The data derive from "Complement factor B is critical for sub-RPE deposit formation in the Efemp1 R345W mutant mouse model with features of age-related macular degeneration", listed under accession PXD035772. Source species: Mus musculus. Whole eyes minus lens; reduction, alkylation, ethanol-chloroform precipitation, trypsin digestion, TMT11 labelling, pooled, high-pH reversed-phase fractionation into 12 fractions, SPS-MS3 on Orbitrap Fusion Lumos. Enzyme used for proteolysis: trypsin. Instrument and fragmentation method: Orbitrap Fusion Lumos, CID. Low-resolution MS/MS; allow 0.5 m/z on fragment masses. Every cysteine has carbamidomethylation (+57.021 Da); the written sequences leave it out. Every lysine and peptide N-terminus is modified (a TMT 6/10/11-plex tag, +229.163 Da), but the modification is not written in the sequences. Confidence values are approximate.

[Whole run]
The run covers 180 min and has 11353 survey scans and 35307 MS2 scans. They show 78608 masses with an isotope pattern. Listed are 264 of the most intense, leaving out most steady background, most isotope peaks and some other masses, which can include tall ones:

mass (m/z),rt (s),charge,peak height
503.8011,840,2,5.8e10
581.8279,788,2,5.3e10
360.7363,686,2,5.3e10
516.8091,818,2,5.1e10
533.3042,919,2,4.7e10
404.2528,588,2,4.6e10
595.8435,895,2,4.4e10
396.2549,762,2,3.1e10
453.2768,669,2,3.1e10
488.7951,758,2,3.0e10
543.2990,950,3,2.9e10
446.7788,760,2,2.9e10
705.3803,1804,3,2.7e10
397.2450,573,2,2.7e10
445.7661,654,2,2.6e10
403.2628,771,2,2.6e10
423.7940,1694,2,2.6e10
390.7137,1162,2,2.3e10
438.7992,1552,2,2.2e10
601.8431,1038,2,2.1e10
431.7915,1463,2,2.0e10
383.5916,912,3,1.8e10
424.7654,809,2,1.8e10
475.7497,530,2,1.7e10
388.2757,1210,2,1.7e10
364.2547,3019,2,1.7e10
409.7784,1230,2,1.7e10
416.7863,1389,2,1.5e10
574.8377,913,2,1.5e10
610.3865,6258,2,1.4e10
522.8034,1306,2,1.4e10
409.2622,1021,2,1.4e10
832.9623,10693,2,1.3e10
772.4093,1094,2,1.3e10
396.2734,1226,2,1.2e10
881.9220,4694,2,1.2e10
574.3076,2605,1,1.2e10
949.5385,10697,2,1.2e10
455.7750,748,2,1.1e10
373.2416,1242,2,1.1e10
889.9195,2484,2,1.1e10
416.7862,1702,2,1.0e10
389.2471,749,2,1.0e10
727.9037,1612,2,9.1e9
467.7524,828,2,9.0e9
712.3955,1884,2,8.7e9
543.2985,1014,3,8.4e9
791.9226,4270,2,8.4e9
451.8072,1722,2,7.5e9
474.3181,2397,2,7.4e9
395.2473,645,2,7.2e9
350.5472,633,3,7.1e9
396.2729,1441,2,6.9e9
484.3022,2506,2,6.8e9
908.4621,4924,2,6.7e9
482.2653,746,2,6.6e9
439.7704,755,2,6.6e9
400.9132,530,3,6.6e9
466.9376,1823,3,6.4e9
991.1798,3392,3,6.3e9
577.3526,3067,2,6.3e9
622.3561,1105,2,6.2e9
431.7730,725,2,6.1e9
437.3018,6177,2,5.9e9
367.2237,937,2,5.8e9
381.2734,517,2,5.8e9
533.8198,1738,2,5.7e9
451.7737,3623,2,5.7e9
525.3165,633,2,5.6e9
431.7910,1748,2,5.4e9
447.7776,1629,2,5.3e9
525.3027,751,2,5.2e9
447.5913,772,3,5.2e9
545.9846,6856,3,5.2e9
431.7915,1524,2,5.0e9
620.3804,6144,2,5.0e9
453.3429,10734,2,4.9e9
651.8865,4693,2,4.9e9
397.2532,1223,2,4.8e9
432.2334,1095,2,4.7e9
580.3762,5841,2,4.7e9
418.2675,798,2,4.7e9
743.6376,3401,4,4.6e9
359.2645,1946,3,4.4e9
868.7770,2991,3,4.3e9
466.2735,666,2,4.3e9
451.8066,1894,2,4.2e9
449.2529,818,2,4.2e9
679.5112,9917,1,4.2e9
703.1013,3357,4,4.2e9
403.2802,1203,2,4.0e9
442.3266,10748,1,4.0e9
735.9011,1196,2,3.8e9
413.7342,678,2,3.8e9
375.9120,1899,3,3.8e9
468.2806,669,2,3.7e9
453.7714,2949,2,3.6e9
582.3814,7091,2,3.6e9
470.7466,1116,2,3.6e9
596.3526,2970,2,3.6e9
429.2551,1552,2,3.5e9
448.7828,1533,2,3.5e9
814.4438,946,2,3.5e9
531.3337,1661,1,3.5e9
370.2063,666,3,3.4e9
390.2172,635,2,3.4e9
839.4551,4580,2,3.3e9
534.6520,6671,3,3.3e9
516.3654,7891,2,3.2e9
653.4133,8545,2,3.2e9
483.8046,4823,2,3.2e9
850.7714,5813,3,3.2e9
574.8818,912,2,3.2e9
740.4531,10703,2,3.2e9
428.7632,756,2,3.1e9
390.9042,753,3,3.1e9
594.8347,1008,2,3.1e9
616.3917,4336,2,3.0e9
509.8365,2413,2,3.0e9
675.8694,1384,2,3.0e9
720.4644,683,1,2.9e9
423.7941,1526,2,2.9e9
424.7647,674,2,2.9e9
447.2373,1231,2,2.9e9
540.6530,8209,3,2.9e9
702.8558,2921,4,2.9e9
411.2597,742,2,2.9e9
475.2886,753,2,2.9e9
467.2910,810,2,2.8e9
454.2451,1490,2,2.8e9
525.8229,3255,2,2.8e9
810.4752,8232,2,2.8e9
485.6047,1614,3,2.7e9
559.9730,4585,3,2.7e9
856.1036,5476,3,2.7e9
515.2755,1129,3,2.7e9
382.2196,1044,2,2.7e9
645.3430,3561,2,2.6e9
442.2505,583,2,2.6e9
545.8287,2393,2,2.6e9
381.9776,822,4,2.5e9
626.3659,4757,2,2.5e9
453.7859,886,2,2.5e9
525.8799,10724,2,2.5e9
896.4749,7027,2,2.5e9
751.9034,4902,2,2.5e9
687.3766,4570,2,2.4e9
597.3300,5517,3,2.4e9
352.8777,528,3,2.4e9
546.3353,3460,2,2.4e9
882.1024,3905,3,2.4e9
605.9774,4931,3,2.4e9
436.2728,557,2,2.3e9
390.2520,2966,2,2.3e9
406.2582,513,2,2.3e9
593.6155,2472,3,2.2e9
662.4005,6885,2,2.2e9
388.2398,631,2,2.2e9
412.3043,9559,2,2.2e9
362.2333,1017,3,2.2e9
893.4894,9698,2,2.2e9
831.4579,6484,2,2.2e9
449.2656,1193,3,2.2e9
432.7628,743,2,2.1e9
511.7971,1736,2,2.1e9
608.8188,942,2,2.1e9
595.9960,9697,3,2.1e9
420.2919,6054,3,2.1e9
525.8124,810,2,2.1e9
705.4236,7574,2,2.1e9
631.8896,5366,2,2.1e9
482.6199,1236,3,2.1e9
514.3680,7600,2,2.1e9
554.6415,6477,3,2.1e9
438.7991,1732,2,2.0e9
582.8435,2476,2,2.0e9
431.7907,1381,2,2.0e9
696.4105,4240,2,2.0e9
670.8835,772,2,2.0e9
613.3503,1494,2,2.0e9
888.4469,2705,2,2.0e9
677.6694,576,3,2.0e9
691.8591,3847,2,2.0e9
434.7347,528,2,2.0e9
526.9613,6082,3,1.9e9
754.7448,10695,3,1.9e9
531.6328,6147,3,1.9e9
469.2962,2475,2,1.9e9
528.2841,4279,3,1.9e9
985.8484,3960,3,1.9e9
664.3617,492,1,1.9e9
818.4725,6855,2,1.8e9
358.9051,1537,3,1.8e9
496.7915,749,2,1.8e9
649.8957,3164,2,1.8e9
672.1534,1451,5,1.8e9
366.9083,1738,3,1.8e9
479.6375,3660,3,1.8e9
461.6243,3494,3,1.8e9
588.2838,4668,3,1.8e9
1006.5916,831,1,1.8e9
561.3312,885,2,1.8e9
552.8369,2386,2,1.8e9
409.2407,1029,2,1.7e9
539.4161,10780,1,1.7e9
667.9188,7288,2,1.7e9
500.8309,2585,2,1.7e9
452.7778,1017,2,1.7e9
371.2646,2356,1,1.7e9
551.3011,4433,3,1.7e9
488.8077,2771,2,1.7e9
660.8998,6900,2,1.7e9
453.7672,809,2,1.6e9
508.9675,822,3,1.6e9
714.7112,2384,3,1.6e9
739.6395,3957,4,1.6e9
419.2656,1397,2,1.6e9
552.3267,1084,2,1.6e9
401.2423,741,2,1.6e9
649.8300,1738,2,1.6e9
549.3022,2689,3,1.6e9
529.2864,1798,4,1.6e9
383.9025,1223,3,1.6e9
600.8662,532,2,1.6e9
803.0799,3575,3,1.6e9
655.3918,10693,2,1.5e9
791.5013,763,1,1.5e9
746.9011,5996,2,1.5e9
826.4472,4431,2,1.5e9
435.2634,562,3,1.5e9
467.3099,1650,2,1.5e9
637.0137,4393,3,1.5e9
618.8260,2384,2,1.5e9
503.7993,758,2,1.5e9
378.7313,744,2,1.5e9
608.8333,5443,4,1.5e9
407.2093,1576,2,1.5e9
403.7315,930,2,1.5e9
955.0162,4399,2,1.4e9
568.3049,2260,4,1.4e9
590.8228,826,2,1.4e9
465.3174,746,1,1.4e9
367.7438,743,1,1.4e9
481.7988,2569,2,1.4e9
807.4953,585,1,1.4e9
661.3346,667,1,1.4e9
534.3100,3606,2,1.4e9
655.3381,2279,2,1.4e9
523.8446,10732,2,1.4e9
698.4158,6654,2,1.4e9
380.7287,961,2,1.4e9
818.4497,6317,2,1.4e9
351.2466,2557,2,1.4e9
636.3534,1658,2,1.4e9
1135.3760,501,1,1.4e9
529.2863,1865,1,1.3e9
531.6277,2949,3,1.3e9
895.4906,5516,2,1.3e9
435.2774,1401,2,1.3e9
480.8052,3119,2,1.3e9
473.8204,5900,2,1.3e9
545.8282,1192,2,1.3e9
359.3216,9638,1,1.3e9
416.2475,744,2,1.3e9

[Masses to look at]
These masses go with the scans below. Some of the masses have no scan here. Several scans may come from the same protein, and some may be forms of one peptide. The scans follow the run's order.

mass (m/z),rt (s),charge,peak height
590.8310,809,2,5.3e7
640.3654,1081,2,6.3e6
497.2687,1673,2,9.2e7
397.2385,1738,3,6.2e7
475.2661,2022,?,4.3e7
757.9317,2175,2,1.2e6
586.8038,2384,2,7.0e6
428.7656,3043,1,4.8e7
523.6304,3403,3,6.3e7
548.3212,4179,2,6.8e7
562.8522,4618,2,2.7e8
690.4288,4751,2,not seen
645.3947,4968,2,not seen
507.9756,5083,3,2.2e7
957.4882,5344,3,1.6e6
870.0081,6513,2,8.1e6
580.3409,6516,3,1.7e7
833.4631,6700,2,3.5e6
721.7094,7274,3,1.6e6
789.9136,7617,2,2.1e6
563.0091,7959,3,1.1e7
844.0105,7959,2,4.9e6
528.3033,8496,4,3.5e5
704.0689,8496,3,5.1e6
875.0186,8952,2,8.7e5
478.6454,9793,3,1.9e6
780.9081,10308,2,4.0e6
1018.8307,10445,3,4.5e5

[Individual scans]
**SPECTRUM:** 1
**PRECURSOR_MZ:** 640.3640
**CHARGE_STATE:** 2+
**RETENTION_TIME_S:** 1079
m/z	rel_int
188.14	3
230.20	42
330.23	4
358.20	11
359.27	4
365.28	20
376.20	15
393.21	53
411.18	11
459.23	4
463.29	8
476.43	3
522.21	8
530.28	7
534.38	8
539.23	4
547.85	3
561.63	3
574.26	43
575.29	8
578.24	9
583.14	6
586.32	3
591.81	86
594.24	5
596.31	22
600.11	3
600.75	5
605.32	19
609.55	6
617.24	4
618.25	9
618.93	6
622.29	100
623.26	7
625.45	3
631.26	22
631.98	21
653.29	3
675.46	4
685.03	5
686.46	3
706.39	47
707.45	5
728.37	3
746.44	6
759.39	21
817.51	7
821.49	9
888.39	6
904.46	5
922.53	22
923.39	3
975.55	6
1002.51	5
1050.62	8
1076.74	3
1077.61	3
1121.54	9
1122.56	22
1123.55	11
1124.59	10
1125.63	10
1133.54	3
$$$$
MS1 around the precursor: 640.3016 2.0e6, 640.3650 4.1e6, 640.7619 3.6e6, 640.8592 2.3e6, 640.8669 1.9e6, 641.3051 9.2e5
Likeliest peptide: QTDTAASK
Confidence: 99%
Competing matches: none
From: Zinc finger protein 106 (Znf106, O88466)
Peak identities:
y5+	706.39
b3+	574.26
y7+	922.53
p-H2O++	631.26
y4+	605.32
y1+	376.20
y6++	411.18
b1+	358.20
y6+	821.49
y2+	463.29
b3+ isotope	575.29
y3+	534.38
b6+	817.51
b5+	746.44
y5+ isotope	707.45
b4+	675.46
a1+	330.23
b2+	459.23
y7+ isotope	923.39
b5-H2O+	728.37

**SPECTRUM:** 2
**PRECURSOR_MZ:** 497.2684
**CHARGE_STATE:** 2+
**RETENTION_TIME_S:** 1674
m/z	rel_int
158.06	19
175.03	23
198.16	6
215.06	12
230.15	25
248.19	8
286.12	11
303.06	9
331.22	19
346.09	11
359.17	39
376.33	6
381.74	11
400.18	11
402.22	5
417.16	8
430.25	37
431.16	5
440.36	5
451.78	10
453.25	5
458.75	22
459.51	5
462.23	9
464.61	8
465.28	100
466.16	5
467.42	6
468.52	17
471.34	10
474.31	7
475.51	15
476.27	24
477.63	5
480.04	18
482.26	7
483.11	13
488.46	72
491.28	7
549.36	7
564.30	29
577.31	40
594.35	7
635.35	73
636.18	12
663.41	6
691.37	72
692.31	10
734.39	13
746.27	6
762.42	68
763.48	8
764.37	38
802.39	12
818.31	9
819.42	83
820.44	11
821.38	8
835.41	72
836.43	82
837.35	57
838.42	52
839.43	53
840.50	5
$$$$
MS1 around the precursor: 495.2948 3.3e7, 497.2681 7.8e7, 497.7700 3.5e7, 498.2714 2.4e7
Likeliest peptide: EAFNAGR
Confidence: 98%
Competing matches: none
From: Aldehyde dehydrogenase family 3 member B2 (Aldh3b2, E9Q3E1)
Peak identities:
b6+	819.42
y6+	635.35
p-H2O++	488.46
b4+	691.37
b5+	762.42
b3+	577.31
b1+	359.17
b2+	430.25
y5+	564.30
y1+	175.03
a1+	331.22
y1-NH3+	158.06
a5+	734.39
b6-NH3+	802.39
y6+ isotope	636.18
y3-NH3+	286.12
y4-NH3+	400.18
b6+ isotope	820.44
b4+ isotope	692.31
y3+	303.06
b5+ isotope	763.48
y4+	417.16
a3+	549.36
a4+	663.41
b2+ isotope	431.16
a2+	402.22

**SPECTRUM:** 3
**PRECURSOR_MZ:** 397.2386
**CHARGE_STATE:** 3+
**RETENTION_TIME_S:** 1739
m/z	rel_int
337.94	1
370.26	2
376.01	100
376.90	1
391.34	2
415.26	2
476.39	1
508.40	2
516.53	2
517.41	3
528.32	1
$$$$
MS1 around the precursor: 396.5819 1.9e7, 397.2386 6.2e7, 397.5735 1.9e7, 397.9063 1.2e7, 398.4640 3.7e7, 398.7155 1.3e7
Likeliest peptide: NAIM(ox)AIRR
Confidence: 55%
Competing matches: NALM(ox)AIRR (35%)
These differ only by I and L, which have the same mass.
From: Isocitrate dehydrogenase [NAD] subunit gamma 1, mitochondrial (Idh3g, P70404) (or a close relative)
Peak identities, taking the likeliest candidate:
b2+	415.26
b7++	508.40

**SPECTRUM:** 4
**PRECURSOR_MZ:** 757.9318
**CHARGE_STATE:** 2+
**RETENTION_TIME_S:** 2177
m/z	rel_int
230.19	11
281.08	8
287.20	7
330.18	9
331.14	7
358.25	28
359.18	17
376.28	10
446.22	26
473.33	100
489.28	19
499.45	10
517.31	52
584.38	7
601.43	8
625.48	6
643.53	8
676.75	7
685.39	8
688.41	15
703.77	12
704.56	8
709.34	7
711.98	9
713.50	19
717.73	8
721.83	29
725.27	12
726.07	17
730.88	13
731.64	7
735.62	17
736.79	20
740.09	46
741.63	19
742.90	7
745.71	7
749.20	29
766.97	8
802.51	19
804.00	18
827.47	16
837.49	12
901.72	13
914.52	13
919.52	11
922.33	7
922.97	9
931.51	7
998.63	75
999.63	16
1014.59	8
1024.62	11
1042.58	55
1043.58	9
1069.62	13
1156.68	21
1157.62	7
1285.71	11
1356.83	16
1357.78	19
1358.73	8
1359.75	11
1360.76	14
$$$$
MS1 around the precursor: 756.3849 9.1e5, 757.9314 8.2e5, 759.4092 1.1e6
Likeliest peptide: ESAPVNSQPK
Confidence: 99%
Competing matches: none
From: Breast carcinoma-amplified sequence 1 homolog (Bcas1, Q80YN3)
Peak identities:
y2+	473.33
y7+	998.63
b8+	1042.58
b3+	517.31
p-H2O++	749.20
y1-H2O+	358.25
b2+	446.22
y9+	1156.68
a3+	489.28
y5+	802.51
b5+	713.50
b6+	827.47
y7+ isotope	999.63
y4+	688.41
y8+	1069.62
b7+	914.52
b8-H2O+	1024.62
y1+	376.28
b8+ isotope	1043.58
a5+	685.39
y3+	601.43
a8+	1014.59
y9+ isotope	1157.62
y3-NH3+	584.38

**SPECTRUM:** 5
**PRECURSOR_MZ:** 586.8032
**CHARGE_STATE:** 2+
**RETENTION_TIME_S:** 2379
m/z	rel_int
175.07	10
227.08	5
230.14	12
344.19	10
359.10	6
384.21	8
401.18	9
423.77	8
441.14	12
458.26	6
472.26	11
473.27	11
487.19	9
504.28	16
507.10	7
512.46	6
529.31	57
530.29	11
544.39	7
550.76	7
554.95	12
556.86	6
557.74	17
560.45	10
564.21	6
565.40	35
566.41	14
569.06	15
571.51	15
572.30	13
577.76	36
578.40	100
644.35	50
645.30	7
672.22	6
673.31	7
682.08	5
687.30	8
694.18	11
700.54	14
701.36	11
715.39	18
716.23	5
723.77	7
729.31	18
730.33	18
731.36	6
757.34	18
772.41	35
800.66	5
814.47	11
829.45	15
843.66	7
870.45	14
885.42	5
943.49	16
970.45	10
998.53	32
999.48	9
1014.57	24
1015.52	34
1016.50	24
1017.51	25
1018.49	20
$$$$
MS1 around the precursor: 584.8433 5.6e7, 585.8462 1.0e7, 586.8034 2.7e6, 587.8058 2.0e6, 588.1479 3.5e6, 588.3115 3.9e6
Likeliest peptide: NGAGWGPER
Confidence: 99%
Competing matches: none
From: Integrin beta-4 (Itgb4, A2A863)
Peak identities:
b4+	529.31
y5+	644.35
p-H2O++	577.76
y7+	772.41
b8+	998.53
b5+	715.39
y8+	829.45
y6+	701.36
b3+	472.26
b4+ isotope	530.29
y1+	175.07
b1+	344.19
y3+ or b2+	401.18
b8+ isotope	999.48
y5+ isotope	645.30
y4+	458.26
b5+ isotope	716.23

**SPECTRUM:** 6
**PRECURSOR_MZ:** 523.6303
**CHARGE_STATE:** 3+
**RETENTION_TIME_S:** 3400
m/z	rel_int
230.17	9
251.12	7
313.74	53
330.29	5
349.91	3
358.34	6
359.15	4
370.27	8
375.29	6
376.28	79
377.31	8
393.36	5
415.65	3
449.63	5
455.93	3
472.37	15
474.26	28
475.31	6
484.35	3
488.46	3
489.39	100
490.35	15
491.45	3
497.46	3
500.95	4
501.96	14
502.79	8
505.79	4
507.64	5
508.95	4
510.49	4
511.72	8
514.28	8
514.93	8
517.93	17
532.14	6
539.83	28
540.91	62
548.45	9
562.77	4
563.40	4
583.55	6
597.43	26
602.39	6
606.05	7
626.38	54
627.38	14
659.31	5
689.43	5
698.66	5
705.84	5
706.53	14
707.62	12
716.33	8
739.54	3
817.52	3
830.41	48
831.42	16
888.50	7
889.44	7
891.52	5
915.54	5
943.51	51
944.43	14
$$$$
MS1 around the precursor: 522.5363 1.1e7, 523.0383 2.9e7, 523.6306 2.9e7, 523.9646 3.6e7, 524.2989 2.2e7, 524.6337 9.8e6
Likeliest peptide: EDQGGNIHLK
Confidence: 99%
Competing matches: none
From: Integrin beta-4 (Itgb4, A2A863)
Peak identities:
y2+	489.39
y1+	376.28
b8++	540.91
y3+	626.38
y3++	313.74
b7+	943.51
b6+	830.41
b2+	474.26
b9++	597.43
p-H2O+++	517.93
b6+ isotope	831.42
y2+ isotope	490.35
b7++ or y2-NH3+	472.37
y3+ isotope	627.38
b7+ isotope	944.43
y8++	548.45
y1+ isotope	377.31
y4++	370.27
b5+	716.33
y9++	606.05
b3+	602.39
b2+ isotope	475.31
b4+	659.31
y6++	455.93
y4+	739.54
y7++	484.35

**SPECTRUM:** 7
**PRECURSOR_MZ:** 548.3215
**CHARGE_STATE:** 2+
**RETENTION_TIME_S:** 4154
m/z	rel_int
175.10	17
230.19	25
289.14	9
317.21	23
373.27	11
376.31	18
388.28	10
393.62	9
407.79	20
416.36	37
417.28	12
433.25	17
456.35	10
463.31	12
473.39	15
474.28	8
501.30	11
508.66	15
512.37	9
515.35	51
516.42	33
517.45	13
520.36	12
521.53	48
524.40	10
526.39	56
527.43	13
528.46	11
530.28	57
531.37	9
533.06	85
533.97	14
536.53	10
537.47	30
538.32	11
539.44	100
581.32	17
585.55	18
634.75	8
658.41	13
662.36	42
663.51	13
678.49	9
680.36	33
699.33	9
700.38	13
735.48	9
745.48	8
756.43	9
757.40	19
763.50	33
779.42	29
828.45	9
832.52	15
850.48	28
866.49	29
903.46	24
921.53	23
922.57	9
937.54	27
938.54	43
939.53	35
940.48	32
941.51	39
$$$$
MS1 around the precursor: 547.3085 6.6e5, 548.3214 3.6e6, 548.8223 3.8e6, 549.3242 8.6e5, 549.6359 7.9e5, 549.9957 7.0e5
Likeliest peptide: SVVFTSAR
Confidence: 99%
Competing matches: none
From: Carbonic anhydrase 14 (Ca14, Q9WVT6)
Peak identities:
p-H2O++	539.44
b3+	515.35
b4+	662.36
b2+	416.36
b5+	763.50
y6+	680.36
y7+	779.42
b6+	850.48
b7-H2O+	903.46
b1+	317.21
b7+	921.53
y1+	175.10
y5+	581.32
b6-H2O+	832.52
b4+ isotope	663.51
b2+ isotope	417.28
a2+	388.28
a5+	735.48
a1+	289.14
b7+ isotope	922.57
b5-H2O+	745.48

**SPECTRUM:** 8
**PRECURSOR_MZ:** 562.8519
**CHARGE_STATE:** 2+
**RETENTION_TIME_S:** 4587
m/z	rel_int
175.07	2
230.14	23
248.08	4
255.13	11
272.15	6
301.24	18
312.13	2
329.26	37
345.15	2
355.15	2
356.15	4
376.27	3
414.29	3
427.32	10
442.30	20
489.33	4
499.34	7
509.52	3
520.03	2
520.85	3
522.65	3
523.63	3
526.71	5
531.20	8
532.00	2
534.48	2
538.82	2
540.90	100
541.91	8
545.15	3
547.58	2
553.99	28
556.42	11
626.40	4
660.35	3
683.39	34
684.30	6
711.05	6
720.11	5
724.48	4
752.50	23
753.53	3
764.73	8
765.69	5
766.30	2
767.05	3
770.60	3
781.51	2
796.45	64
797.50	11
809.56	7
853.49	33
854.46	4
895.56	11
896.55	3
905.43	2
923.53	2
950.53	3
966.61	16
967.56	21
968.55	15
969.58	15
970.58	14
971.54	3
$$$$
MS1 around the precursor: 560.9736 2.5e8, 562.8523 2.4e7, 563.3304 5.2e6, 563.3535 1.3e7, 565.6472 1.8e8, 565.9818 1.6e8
Likeliest peptide: VIGGPVTPR
Confidence: 99%
Competing matches: none
From: Retinal rod rhodopsin-sensitive cGMP 3',5'-cyclic phosphodiesterase subunit gamma (Pde6g, P09174)
Peak identities:
y8+	796.45
b1+	329.26
y7+	683.39
b7+	853.49
p-H2O++	553.99
b6+	752.50
b2+	442.30
a1+	301.24
b4+	556.42
y8+ isotope	797.50
y2-NH3+	255.13
b3+	499.34
y7+ isotope	684.30
y2+	272.15
y6+	626.40
a6+	724.48
b7+ isotope	854.46
y3-NH3+	356.15
b8+	950.53
b6+ isotope	753.53
a2+	414.29
y3-H2O+	355.15
y1+	175.07

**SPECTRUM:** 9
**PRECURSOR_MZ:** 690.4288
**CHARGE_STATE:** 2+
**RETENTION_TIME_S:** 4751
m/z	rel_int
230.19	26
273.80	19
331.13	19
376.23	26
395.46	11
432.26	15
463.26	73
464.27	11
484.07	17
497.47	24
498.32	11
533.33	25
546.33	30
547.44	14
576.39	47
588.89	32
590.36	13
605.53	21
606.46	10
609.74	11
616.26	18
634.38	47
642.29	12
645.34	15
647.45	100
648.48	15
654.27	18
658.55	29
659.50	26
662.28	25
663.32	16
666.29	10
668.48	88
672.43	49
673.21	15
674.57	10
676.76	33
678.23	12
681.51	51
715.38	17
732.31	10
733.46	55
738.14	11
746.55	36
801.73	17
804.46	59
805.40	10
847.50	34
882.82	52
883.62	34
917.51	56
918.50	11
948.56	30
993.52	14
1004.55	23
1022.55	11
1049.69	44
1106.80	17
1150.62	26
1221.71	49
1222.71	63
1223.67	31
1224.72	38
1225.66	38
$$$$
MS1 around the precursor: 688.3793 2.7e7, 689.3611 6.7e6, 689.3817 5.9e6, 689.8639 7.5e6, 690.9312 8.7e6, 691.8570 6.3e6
Likeliest peptide: TTTTVAISK
Confidence: 99%
Competing matches: none
From: Diphosphomevalonate decarboxylase (Mvd, Q99JF5)
Peak identities:
y4+	647.45
y2+	463.26
b6+	804.46
b7+	917.51
b5+	733.46
p-H2O++	681.51
y3+	576.39
b4+	634.38
y8+	1049.69
y5+	746.55
y6+	847.50
y7+	948.56
y1+	376.23
b3+	533.33
b8+	1004.55
b1+	331.13
b4-H2O+	616.26
b5-H2O+	715.38
y4+ isotope	648.48
b2+	432.26
y2+ isotope	464.27
b7+ isotope	918.50
b6+ isotope	805.40

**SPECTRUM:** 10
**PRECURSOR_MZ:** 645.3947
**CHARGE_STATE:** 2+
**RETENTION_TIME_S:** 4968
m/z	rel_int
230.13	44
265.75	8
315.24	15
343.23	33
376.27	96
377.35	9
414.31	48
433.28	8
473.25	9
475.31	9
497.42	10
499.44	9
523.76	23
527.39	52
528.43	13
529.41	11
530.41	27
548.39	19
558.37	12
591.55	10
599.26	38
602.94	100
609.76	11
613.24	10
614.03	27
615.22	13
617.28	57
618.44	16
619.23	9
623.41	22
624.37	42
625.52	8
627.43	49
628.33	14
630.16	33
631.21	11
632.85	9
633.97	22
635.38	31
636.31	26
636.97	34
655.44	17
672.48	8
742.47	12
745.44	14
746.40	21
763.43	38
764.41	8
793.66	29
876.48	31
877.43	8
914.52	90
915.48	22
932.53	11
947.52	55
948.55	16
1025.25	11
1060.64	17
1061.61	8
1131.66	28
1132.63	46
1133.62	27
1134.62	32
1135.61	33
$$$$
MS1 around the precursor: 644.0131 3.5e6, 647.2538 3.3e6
Likeliest peptide: LAIQSGDK
Confidence: 99%
Competing matches: none
From: RNA-binding protein 14 (Rbm14, Q8C2Q3)
Peak identities:
y1+	376.27
b7+	914.52
y7+	947.52
b3+	527.39
b2+	414.31
y5+	763.43
b1+	343.23
y4+	635.38
y6+	876.48
b7+ isotope	915.48
y5-NH3+	746.40
y3+	548.39
b4+	655.44
y7+ isotope	948.55
a1+	315.24
y5-H2O+	745.44
b3+ isotope	528.43
b5+	742.47
y1+ isotope	377.35
y2-H2O+	473.25
a3+	499.44
y5+ isotope	764.41
y6+ isotope	877.43

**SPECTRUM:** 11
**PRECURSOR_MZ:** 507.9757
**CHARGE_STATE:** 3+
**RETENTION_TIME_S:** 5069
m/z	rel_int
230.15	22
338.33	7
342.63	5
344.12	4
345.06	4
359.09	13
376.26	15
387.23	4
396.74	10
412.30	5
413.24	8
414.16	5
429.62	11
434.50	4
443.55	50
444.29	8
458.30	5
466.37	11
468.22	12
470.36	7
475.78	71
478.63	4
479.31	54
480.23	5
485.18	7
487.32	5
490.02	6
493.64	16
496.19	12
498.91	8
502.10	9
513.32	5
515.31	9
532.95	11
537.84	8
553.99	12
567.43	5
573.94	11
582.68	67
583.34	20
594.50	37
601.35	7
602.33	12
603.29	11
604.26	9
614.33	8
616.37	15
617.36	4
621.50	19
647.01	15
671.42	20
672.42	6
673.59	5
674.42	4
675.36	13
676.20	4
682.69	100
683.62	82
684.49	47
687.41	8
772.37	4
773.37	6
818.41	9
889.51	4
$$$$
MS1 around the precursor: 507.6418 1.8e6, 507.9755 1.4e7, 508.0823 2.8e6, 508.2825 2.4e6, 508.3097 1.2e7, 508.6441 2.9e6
Likeliest peptide: EVGVGFATRK
Confidence: 99%
Competing matches: none
From: Fatty acid-binding protein, adipocyte (Fabp4, P04117)
Peak identities:
y9++	582.68
b5+	671.42
y1+	376.26
y3-NH3+	616.37
b1+	359.09
y8++	532.95
b3+	515.31
p-H2O+++	502.10
b6+	818.41
y4-NH3+	687.41
b4+	614.33
b5+ isotope	672.42
b2+	458.30
b7+	889.51
y3-NH3+ isotope	617.36

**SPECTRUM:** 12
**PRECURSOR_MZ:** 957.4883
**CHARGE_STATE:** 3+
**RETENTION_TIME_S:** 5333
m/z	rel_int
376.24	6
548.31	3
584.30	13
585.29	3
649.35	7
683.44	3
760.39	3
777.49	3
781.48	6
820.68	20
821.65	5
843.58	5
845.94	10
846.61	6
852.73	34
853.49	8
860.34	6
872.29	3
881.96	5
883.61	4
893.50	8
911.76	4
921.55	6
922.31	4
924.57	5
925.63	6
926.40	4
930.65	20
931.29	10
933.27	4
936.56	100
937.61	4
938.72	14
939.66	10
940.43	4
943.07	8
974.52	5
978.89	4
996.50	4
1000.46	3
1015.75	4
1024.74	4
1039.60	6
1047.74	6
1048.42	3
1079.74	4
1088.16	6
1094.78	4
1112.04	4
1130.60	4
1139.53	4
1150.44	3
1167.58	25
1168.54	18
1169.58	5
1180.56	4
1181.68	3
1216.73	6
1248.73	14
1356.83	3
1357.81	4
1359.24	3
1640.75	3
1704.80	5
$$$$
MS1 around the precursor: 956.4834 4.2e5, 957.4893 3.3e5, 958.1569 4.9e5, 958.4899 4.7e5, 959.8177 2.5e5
Likeliest peptide: REPAPCVQPPTVEANAM(ox)QTGDK
Confidence: 99%
Competing matches: none
From: Breast carcinoma-amplified sequence 1 homolog (Bcas1, Q80YN3)
Peak identities:
y14++	852.73
b8+	1167.58
b8+ isotope	1168.54
b15++	938.72
a3+ or b8++	584.30
b13++	845.94
y4+	649.35
y1+	376.24
b12++	781.48
b7+	1039.60
b17++	1047.74
y6+	924.57
y18++	1094.78
y9+	1180.56
y9+ isotope	1181.68
y3+	548.31
y5+	777.49
y5-NH3+	760.39
b4+	683.44

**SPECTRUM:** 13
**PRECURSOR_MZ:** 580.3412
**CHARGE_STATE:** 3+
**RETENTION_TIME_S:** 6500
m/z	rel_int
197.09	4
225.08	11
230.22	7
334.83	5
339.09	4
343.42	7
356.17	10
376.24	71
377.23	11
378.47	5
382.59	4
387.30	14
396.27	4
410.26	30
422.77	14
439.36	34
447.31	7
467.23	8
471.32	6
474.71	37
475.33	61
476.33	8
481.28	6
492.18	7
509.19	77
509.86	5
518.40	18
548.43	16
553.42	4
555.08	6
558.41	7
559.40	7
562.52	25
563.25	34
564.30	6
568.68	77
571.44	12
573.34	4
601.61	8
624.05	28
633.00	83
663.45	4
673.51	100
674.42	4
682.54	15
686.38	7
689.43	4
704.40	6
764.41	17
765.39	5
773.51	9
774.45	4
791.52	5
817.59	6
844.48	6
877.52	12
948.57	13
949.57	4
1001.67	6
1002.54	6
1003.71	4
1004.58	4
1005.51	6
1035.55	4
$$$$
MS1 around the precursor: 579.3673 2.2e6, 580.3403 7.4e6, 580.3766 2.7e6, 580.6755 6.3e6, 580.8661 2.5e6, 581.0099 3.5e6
Likeliest peptide: ATAGAYIASQTVK
Confidence: 99%
Competing matches: none
From: Proteasome subunit beta type-5 (Psmb5, O55234)
Peak identities:
b12-H2O++	673.51
b11++	633.00
b9-H2O++	509.19
y1+	376.24
y2+	475.33
b8++	474.71
b7++	439.36
b11-H2O++	624.05
b9++	518.40
b6+	764.41
b12++	682.54
y6-H2O++	422.77
b8+	948.57
b7+	877.52
y1+ isotope	377.23
y5-H2O+	773.51
y2+ isotope	476.33
y3-H2O+	558.41
y4+	704.40
y6-H2O+	844.48
b6+ isotope	765.39
y5+	791.52
b8+ isotope	949.57
y5++	396.27
b9+	1035.55

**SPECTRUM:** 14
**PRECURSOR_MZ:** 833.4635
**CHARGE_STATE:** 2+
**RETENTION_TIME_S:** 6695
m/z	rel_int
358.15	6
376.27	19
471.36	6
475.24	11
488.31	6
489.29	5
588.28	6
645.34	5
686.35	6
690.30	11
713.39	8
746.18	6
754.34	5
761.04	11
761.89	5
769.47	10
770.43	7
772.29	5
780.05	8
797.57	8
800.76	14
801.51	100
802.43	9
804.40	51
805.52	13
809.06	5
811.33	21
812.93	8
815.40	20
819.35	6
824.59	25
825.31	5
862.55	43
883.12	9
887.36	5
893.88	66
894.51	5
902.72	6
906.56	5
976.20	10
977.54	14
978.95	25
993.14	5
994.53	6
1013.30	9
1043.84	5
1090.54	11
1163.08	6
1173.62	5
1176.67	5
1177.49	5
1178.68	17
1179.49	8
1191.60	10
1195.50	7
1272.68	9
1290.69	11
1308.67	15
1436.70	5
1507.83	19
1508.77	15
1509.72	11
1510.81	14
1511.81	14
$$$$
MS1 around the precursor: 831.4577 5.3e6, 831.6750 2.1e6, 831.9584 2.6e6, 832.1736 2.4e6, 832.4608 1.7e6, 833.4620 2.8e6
Likeliest peptide: QLW(diox)DTANTVK
Confidence: 90%
Competing matches: none
From: Glycogen [starch] synthase, muscle (Gys1, Q9Z1E4)
Peak identities:
b4+	804.40
y6+	862.55
p-H2O++	824.59
y1+	376.27
y8-NH3+	1178.68
y9+	1308.67
y7+	977.54
b4+ isotope	805.52
b9+	1290.69
y2+	475.24
b7+	1090.54
y4+	690.30
b8+	1191.60
b9-H2O+	1272.68
y8-NH3+ isotope	1179.49
y8+	1195.50
b1+	358.15
b2+	471.36
b8-H2O+	1173.62
b5-H2O+	887.36

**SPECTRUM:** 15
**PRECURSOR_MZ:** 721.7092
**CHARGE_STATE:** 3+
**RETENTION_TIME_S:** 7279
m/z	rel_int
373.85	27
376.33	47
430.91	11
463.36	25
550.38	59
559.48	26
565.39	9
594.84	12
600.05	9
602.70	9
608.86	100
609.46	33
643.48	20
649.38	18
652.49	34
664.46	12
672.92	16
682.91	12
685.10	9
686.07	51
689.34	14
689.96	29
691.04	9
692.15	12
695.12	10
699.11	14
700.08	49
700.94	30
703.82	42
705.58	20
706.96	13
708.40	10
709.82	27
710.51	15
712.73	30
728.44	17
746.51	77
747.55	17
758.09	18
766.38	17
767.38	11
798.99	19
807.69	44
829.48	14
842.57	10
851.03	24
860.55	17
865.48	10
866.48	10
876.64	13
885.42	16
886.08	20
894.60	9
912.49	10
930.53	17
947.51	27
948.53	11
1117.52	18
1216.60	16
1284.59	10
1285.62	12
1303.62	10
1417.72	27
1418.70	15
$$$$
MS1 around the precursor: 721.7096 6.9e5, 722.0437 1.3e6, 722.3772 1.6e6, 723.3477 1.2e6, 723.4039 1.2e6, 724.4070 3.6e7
Likeliest peptide: STFYTCQVSNPVSSK
Confidence: 99%
Competing matches: none
From: CD48 antigen (Cd48, P18181)
Peak identities:
b8++	608.86
y5+	746.51
y3+	550.38
y1+	376.33
b12++	807.69
b9++	652.49
b10+	1417.72
y5++	373.85
y7+	947.51
b7++	559.48
y2+	463.36
b13++	851.03
b9-H2O++	643.48
b11++	758.09
b7+	1117.52
y4+	649.38
b4+	728.44
y6+	860.55
y5+ isotope	747.55
y7-NH3+	930.53
b8+	1216.60
b14-H2O++	885.42
b10+ isotope	1418.70
b5+	829.48
b9-H2O+	1285.62
y6++	430.91
y7+ isotope	948.53
b9+	1303.62
b14++	894.60
b8-H2O++	600.05
b3+	565.39

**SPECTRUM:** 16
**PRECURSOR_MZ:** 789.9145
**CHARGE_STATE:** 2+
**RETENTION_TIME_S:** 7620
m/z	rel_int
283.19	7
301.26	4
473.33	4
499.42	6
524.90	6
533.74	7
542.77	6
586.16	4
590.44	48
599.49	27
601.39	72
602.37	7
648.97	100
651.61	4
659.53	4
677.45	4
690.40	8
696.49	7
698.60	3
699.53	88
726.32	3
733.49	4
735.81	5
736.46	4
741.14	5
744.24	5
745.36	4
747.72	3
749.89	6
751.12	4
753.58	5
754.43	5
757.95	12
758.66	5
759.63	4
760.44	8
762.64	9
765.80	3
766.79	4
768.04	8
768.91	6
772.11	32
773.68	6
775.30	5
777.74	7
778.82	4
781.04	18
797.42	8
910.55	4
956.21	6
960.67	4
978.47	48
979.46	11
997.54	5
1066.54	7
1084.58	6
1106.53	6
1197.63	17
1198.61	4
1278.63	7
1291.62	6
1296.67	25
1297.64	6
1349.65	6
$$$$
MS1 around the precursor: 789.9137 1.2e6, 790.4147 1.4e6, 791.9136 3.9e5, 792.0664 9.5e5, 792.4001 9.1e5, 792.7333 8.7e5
Likeliest peptide: ATAGAPPDSSLVTY
Confidence: 99%
Competing matches: none
From: Dynactin subunit 2 (Dctn2, Q99KJ8)
Peak identities:
b5+	601.39
y9+	978.47
b12+	1296.67
p-H2O++	781.04
b11+	1197.63
b5+ isotope	602.37
y2+	283.19
b10-H2O+	1066.54
y11+	1106.53
b12+ isotope	1297.64
b10+	1084.58
b9+	997.54
b11+ isotope	1198.61
b3+	473.33
b8+	910.55
b1+	301.26

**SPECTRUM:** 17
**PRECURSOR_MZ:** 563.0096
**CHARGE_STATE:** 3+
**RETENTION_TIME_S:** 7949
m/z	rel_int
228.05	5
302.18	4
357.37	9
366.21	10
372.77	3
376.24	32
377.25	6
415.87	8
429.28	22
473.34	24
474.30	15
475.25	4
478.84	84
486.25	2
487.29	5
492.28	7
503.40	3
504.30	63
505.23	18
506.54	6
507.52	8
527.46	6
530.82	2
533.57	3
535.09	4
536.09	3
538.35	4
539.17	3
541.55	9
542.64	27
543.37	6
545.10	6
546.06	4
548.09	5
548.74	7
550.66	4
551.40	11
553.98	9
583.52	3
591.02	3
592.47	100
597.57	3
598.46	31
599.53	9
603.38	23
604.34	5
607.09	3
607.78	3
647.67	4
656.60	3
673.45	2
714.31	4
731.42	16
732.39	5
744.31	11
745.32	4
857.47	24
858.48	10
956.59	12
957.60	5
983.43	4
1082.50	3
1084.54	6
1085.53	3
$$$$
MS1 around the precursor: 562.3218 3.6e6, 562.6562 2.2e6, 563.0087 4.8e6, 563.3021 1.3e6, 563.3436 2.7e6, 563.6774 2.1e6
Likeliest peptide: TLDGGALVQVQK
Confidence: 99%
Competing matches: none
From: Fatty acid-binding protein, adipocyte (Fabp4, P04117)
Peak identities:
b10++	592.47
b8++	478.84
y2+	504.30
y1+	376.24
b9++	542.64
b7+	857.47
y3+	603.38
b7++	429.28
y2+ isotope	505.23
y4+	731.42
b8+	956.59
b6+	744.31
b7+ isotope	858.48
y4++	366.21
b9+	1084.54
y1+ isotope	377.25
b8+ isotope	957.60
y2-NH3+	487.29
y4+ isotope	732.39
y3+ isotope	604.34
y3++	302.18
b6+ isotope	745.32
b9+ isotope	1085.53
b6++	372.77
y2-H2O+	486.25
b5+	673.45

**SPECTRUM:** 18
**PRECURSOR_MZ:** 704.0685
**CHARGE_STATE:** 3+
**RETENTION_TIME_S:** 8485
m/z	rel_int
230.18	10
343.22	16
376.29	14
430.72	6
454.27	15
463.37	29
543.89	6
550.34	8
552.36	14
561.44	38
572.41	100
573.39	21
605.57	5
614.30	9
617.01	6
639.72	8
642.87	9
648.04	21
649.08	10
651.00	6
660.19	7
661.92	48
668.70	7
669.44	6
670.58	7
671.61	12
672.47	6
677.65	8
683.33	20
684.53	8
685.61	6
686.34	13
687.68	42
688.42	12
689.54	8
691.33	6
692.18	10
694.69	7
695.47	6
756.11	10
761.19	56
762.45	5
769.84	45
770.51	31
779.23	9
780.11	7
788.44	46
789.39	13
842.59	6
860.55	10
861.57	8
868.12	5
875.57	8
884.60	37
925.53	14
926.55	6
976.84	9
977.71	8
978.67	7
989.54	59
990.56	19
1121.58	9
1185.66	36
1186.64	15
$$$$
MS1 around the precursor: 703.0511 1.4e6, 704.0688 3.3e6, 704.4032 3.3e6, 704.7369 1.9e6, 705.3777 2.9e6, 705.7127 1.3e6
Likeliest peptide: LPSSFVEPVHSEPVK
Confidence: 99%
Competing matches: none
From: A-kinase anchor protein 1, mitochondrial (Akap1, O08715)
Peak identities:
y3+	572.41
b7+	989.54
b10++	661.92
y5+	788.44
b12++	769.84
y8++	561.44
y14++	884.60
b9+	1185.66
y6++	463.37
y3+ isotope	573.39
y4-H2O+	683.33
b7+ isotope	990.56
b1+	343.22
b9+ isotope	1186.64
y1+	376.29
y6+	925.53
y5+ isotope	789.39
b6+	860.55
b4+	614.30
y8+	1121.58
y4-H2O+ isotope	684.53
y14-H2O++	875.57
y6+ isotope	926.55
b8++	543.89
b6++	430.72
y9-H2O++	617.01
b6-H2O+	842.59
b14++	868.12

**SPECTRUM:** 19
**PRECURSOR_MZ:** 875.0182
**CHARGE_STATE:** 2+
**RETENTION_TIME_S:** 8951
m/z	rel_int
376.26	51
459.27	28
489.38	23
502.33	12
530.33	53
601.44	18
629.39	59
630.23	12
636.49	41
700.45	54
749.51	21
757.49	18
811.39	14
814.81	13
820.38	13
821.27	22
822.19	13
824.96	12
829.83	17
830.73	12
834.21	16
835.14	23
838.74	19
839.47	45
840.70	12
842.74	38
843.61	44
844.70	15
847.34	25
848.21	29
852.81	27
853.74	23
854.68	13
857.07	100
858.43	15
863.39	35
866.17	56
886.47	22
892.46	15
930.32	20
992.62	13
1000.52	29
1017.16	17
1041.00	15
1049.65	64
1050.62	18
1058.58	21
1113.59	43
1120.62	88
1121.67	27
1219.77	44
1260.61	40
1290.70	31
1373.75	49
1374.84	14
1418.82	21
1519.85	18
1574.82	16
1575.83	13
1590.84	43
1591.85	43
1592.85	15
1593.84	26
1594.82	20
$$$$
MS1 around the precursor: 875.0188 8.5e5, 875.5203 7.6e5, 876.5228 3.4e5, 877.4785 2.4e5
Likeliest peptide: TQAVAGENIFIK
Confidence: 99%
Competing matches: none
From: Cystatin domain containing 5 (Cstdc5, Q497J0)
Peak identities:
y8+	1120.62
y7+	1049.65
b4+	629.39
p-H2O++	866.17
b5+	700.45
b3+	530.33
y1+	376.26
b11+	1373.75
y9+	1219.77
b9+	1113.59
y3+	636.49
b10+	1260.61
y5+	863.39
y10+	1290.70
b8+	1000.52
b2+	459.27
y8+ isotope	1121.67
y2+	489.38
b7+	886.47
y11+	1418.82
y4+	749.51
a4+ or y9-H2O++	601.44
y7+ isotope	1050.62
b6+	757.49
b11+ isotope	1374.84
y6+	992.62
a3+	502.33
b4+ isotope	630.23

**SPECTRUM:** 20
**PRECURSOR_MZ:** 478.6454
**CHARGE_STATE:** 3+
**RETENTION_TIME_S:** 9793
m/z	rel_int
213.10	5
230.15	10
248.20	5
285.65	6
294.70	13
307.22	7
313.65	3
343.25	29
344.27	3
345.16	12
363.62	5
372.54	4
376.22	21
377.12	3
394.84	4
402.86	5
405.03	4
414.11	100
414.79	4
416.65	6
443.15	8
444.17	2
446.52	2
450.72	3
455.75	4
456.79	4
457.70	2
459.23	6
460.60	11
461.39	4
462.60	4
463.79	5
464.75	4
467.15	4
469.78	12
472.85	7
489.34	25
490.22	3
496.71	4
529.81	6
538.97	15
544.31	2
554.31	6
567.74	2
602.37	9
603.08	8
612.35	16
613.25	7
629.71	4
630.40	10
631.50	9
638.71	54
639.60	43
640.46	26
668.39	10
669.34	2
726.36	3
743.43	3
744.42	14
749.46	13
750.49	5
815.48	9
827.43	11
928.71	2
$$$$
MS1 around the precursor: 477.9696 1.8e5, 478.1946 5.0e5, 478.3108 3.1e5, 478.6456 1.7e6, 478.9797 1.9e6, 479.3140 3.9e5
Likeliest peptide: ALRDFLLK
Confidence: 95%
Competing matches: none
From: Carbonyl reductase [NADPH] 1 (Cbr1, P48758)
Peak identities:
b2+	414.11
b4++	343.25
y2+	489.34
y1+	376.22
y4+	749.46
b4-NH3+	668.39
y3+	602.37
b7++	529.81
b5++	416.65
y4+ isotope	750.49
y2+ isotope	490.22
y1+ isotope	377.12
b4-NH3+ isotope	669.34

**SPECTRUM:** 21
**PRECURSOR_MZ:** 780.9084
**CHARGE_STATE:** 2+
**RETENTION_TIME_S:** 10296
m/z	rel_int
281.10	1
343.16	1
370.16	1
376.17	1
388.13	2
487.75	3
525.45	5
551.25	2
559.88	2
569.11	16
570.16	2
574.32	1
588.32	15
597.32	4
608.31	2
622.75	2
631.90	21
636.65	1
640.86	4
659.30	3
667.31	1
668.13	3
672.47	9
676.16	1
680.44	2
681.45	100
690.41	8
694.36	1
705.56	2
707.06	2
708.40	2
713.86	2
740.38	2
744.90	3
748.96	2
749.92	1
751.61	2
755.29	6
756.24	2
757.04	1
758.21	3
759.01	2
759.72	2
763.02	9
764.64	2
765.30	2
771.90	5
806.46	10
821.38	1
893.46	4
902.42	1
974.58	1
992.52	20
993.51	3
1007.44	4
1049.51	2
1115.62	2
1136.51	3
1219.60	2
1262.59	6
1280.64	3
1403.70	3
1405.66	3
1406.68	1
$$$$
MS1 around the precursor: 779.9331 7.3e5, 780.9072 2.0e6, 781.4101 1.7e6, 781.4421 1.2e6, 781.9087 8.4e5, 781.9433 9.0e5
Likeliest peptide: ISGTAFSVGSGSVY
Confidence: 99%
Competing matches: none
From: Proteasome subunit beta type-5 (Psmb5, O55234)
Peak identities:
b8+	992.52
y6+	569.11
b4+	588.32
b6+	806.46
y8+	755.29
b12-H2O+	1262.59
p-H2O++	771.90
b7+	893.46
b5+	659.30
b8+ isotope	993.51
b10+	1136.51
b12+	1280.64
b9+	1049.51
y8+ isotope	756.24
y6+ isotope	570.16
y2+	281.10

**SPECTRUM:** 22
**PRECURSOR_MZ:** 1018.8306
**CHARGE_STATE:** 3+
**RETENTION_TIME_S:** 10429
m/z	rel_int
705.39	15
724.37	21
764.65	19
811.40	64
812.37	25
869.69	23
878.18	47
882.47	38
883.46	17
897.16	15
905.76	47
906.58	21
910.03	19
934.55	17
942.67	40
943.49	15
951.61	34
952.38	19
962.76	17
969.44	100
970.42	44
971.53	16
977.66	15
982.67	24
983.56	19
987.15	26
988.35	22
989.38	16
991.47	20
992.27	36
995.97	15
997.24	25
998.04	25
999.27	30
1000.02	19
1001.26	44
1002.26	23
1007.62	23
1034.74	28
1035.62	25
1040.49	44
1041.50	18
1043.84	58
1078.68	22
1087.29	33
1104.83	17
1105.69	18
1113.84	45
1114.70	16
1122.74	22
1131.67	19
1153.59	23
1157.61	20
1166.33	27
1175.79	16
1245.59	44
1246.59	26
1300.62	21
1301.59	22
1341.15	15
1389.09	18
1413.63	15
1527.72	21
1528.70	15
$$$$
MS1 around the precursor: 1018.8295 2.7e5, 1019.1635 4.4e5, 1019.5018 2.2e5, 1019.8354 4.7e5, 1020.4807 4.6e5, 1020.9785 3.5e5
Likeliest peptide: W(kyn)SPTGPGTNNPNANLM(ox)LASASFDSTVR
Confidence: 35%
Competing matches: none
From: F-box-like/WD repeat-containing protein TBL1XR1 (Tbl1xr1, Q8BHJ5), if the peptide is right
Peak identities:
y9+	969.44
y7+	811.40
b18++	1043.84
y17++	905.76
b15++	878.18
b10+	1245.59
y10+	1040.49
y9+ isotope	970.42
b16-H2O++	942.67
y8+	882.47
b16++	951.61
b19++	1087.29
b21++	1166.33
b10+ isotope	1246.59
y7+ isotope	812.37
y11+	1153.59
b20++	1122.74
y12+ isotope	1301.59
y14+ or b13+	1527.72
y12+	1300.62
y6+	724.37
y14++ or b13++	764.65
b9+	1131.67
y10+ isotope	1041.50
y18++	962.76
y8+ isotope	883.46
y23++	1175.79
y13+	1413.63
b4+	705.39

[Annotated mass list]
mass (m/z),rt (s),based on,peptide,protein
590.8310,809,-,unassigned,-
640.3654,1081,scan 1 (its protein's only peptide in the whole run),QTDTAASK,Znf106 (rests on one peptide)
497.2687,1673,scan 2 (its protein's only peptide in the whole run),EAFNAGR,Aldh3b2 (rests on one peptide)
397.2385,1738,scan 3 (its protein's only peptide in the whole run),NAIM(ox)AIRR (I or L uncertain),Idh3g (or a close relative) (rests on one peptide)
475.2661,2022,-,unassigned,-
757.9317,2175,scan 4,ESAPVNSQPK,Bcas1
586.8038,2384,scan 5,NGAGWGPER,Itgb4
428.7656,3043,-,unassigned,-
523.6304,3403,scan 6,EDQGGNIHLK,Itgb4
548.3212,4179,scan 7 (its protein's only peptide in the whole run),SVVFTSAR,Ca14 (rests on one peptide)
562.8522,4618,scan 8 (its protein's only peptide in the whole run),VIGGPVTPR,Pde6g (rests on one peptide)
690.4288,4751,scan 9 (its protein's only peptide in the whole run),TTTTVAISK,Mvd (rests on one peptide)
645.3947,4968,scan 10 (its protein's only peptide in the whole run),LAIQSGDK,Rbm14 (rests on one peptide)
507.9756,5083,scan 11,EVGVGFATRK,Fabp4
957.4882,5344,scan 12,REPAPCVQPPTVEANAM(ox)QTGDK,Bcas1
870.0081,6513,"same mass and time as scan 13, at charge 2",ATAGAYIASQTVK,Psmb5
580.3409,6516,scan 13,ATAGAYIASQTVK,Psmb5
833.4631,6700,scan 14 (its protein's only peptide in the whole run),QLW(diox)DTANTVK,Gys1 (rests on one peptide)
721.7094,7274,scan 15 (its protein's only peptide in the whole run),STFYTCQVSNPVSSK,Cd48 (rests on one peptide)
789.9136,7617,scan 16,ATAGAPPDSSLVTY,Dctn2
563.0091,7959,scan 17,TLDGGALVQVQK,Fabp4
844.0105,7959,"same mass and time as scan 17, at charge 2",TLDGGALVQVQK,Fabp4
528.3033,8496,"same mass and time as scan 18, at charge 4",LPSSFVEPVHSEPVK,Akap1
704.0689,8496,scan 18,LPSSFVEPVHSEPVK,Akap1
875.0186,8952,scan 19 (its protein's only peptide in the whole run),TQAVAGENIFIK,Cstdc5 (rests on one peptide)
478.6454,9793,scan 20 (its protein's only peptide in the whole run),ALRDFLLK,Cbr1 (rests on one peptide)
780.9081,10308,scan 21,ISGTAFSVGSGSVY,Psmb5
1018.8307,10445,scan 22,W(kyn)SPTGPGTNNPNANLM(ox)LASASFDSTVR (only a guess),"Tbl1xr1, if the peptide is right"

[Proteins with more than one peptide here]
- Scans 4 and 12: 2 peptides of Breast carcinoma-amplified sequence 1 homolog (Bcas1, Q80YN3). These scans cover residues 205-214 and 569-590 of its 633 residues.
- Scans 5 and 6: 2 peptides of Integrin beta-4 (Itgb4, A2A863). These scans cover residues 430-439 and 1304-1312 of its 1818 residues.
- Scans 11 and 17: 2 peptides of Fatty acid-binding protein, adipocyte (Fabp4, P04117). These scans cover residues 23-32 and 86-97 of its 132 residues.
- Scans 13 and 21: 2 peptides of Proteasome subunit beta type-5 (Psmb5, O55234). These scans cover residues 79-91 and 180-193 of its 264 residues.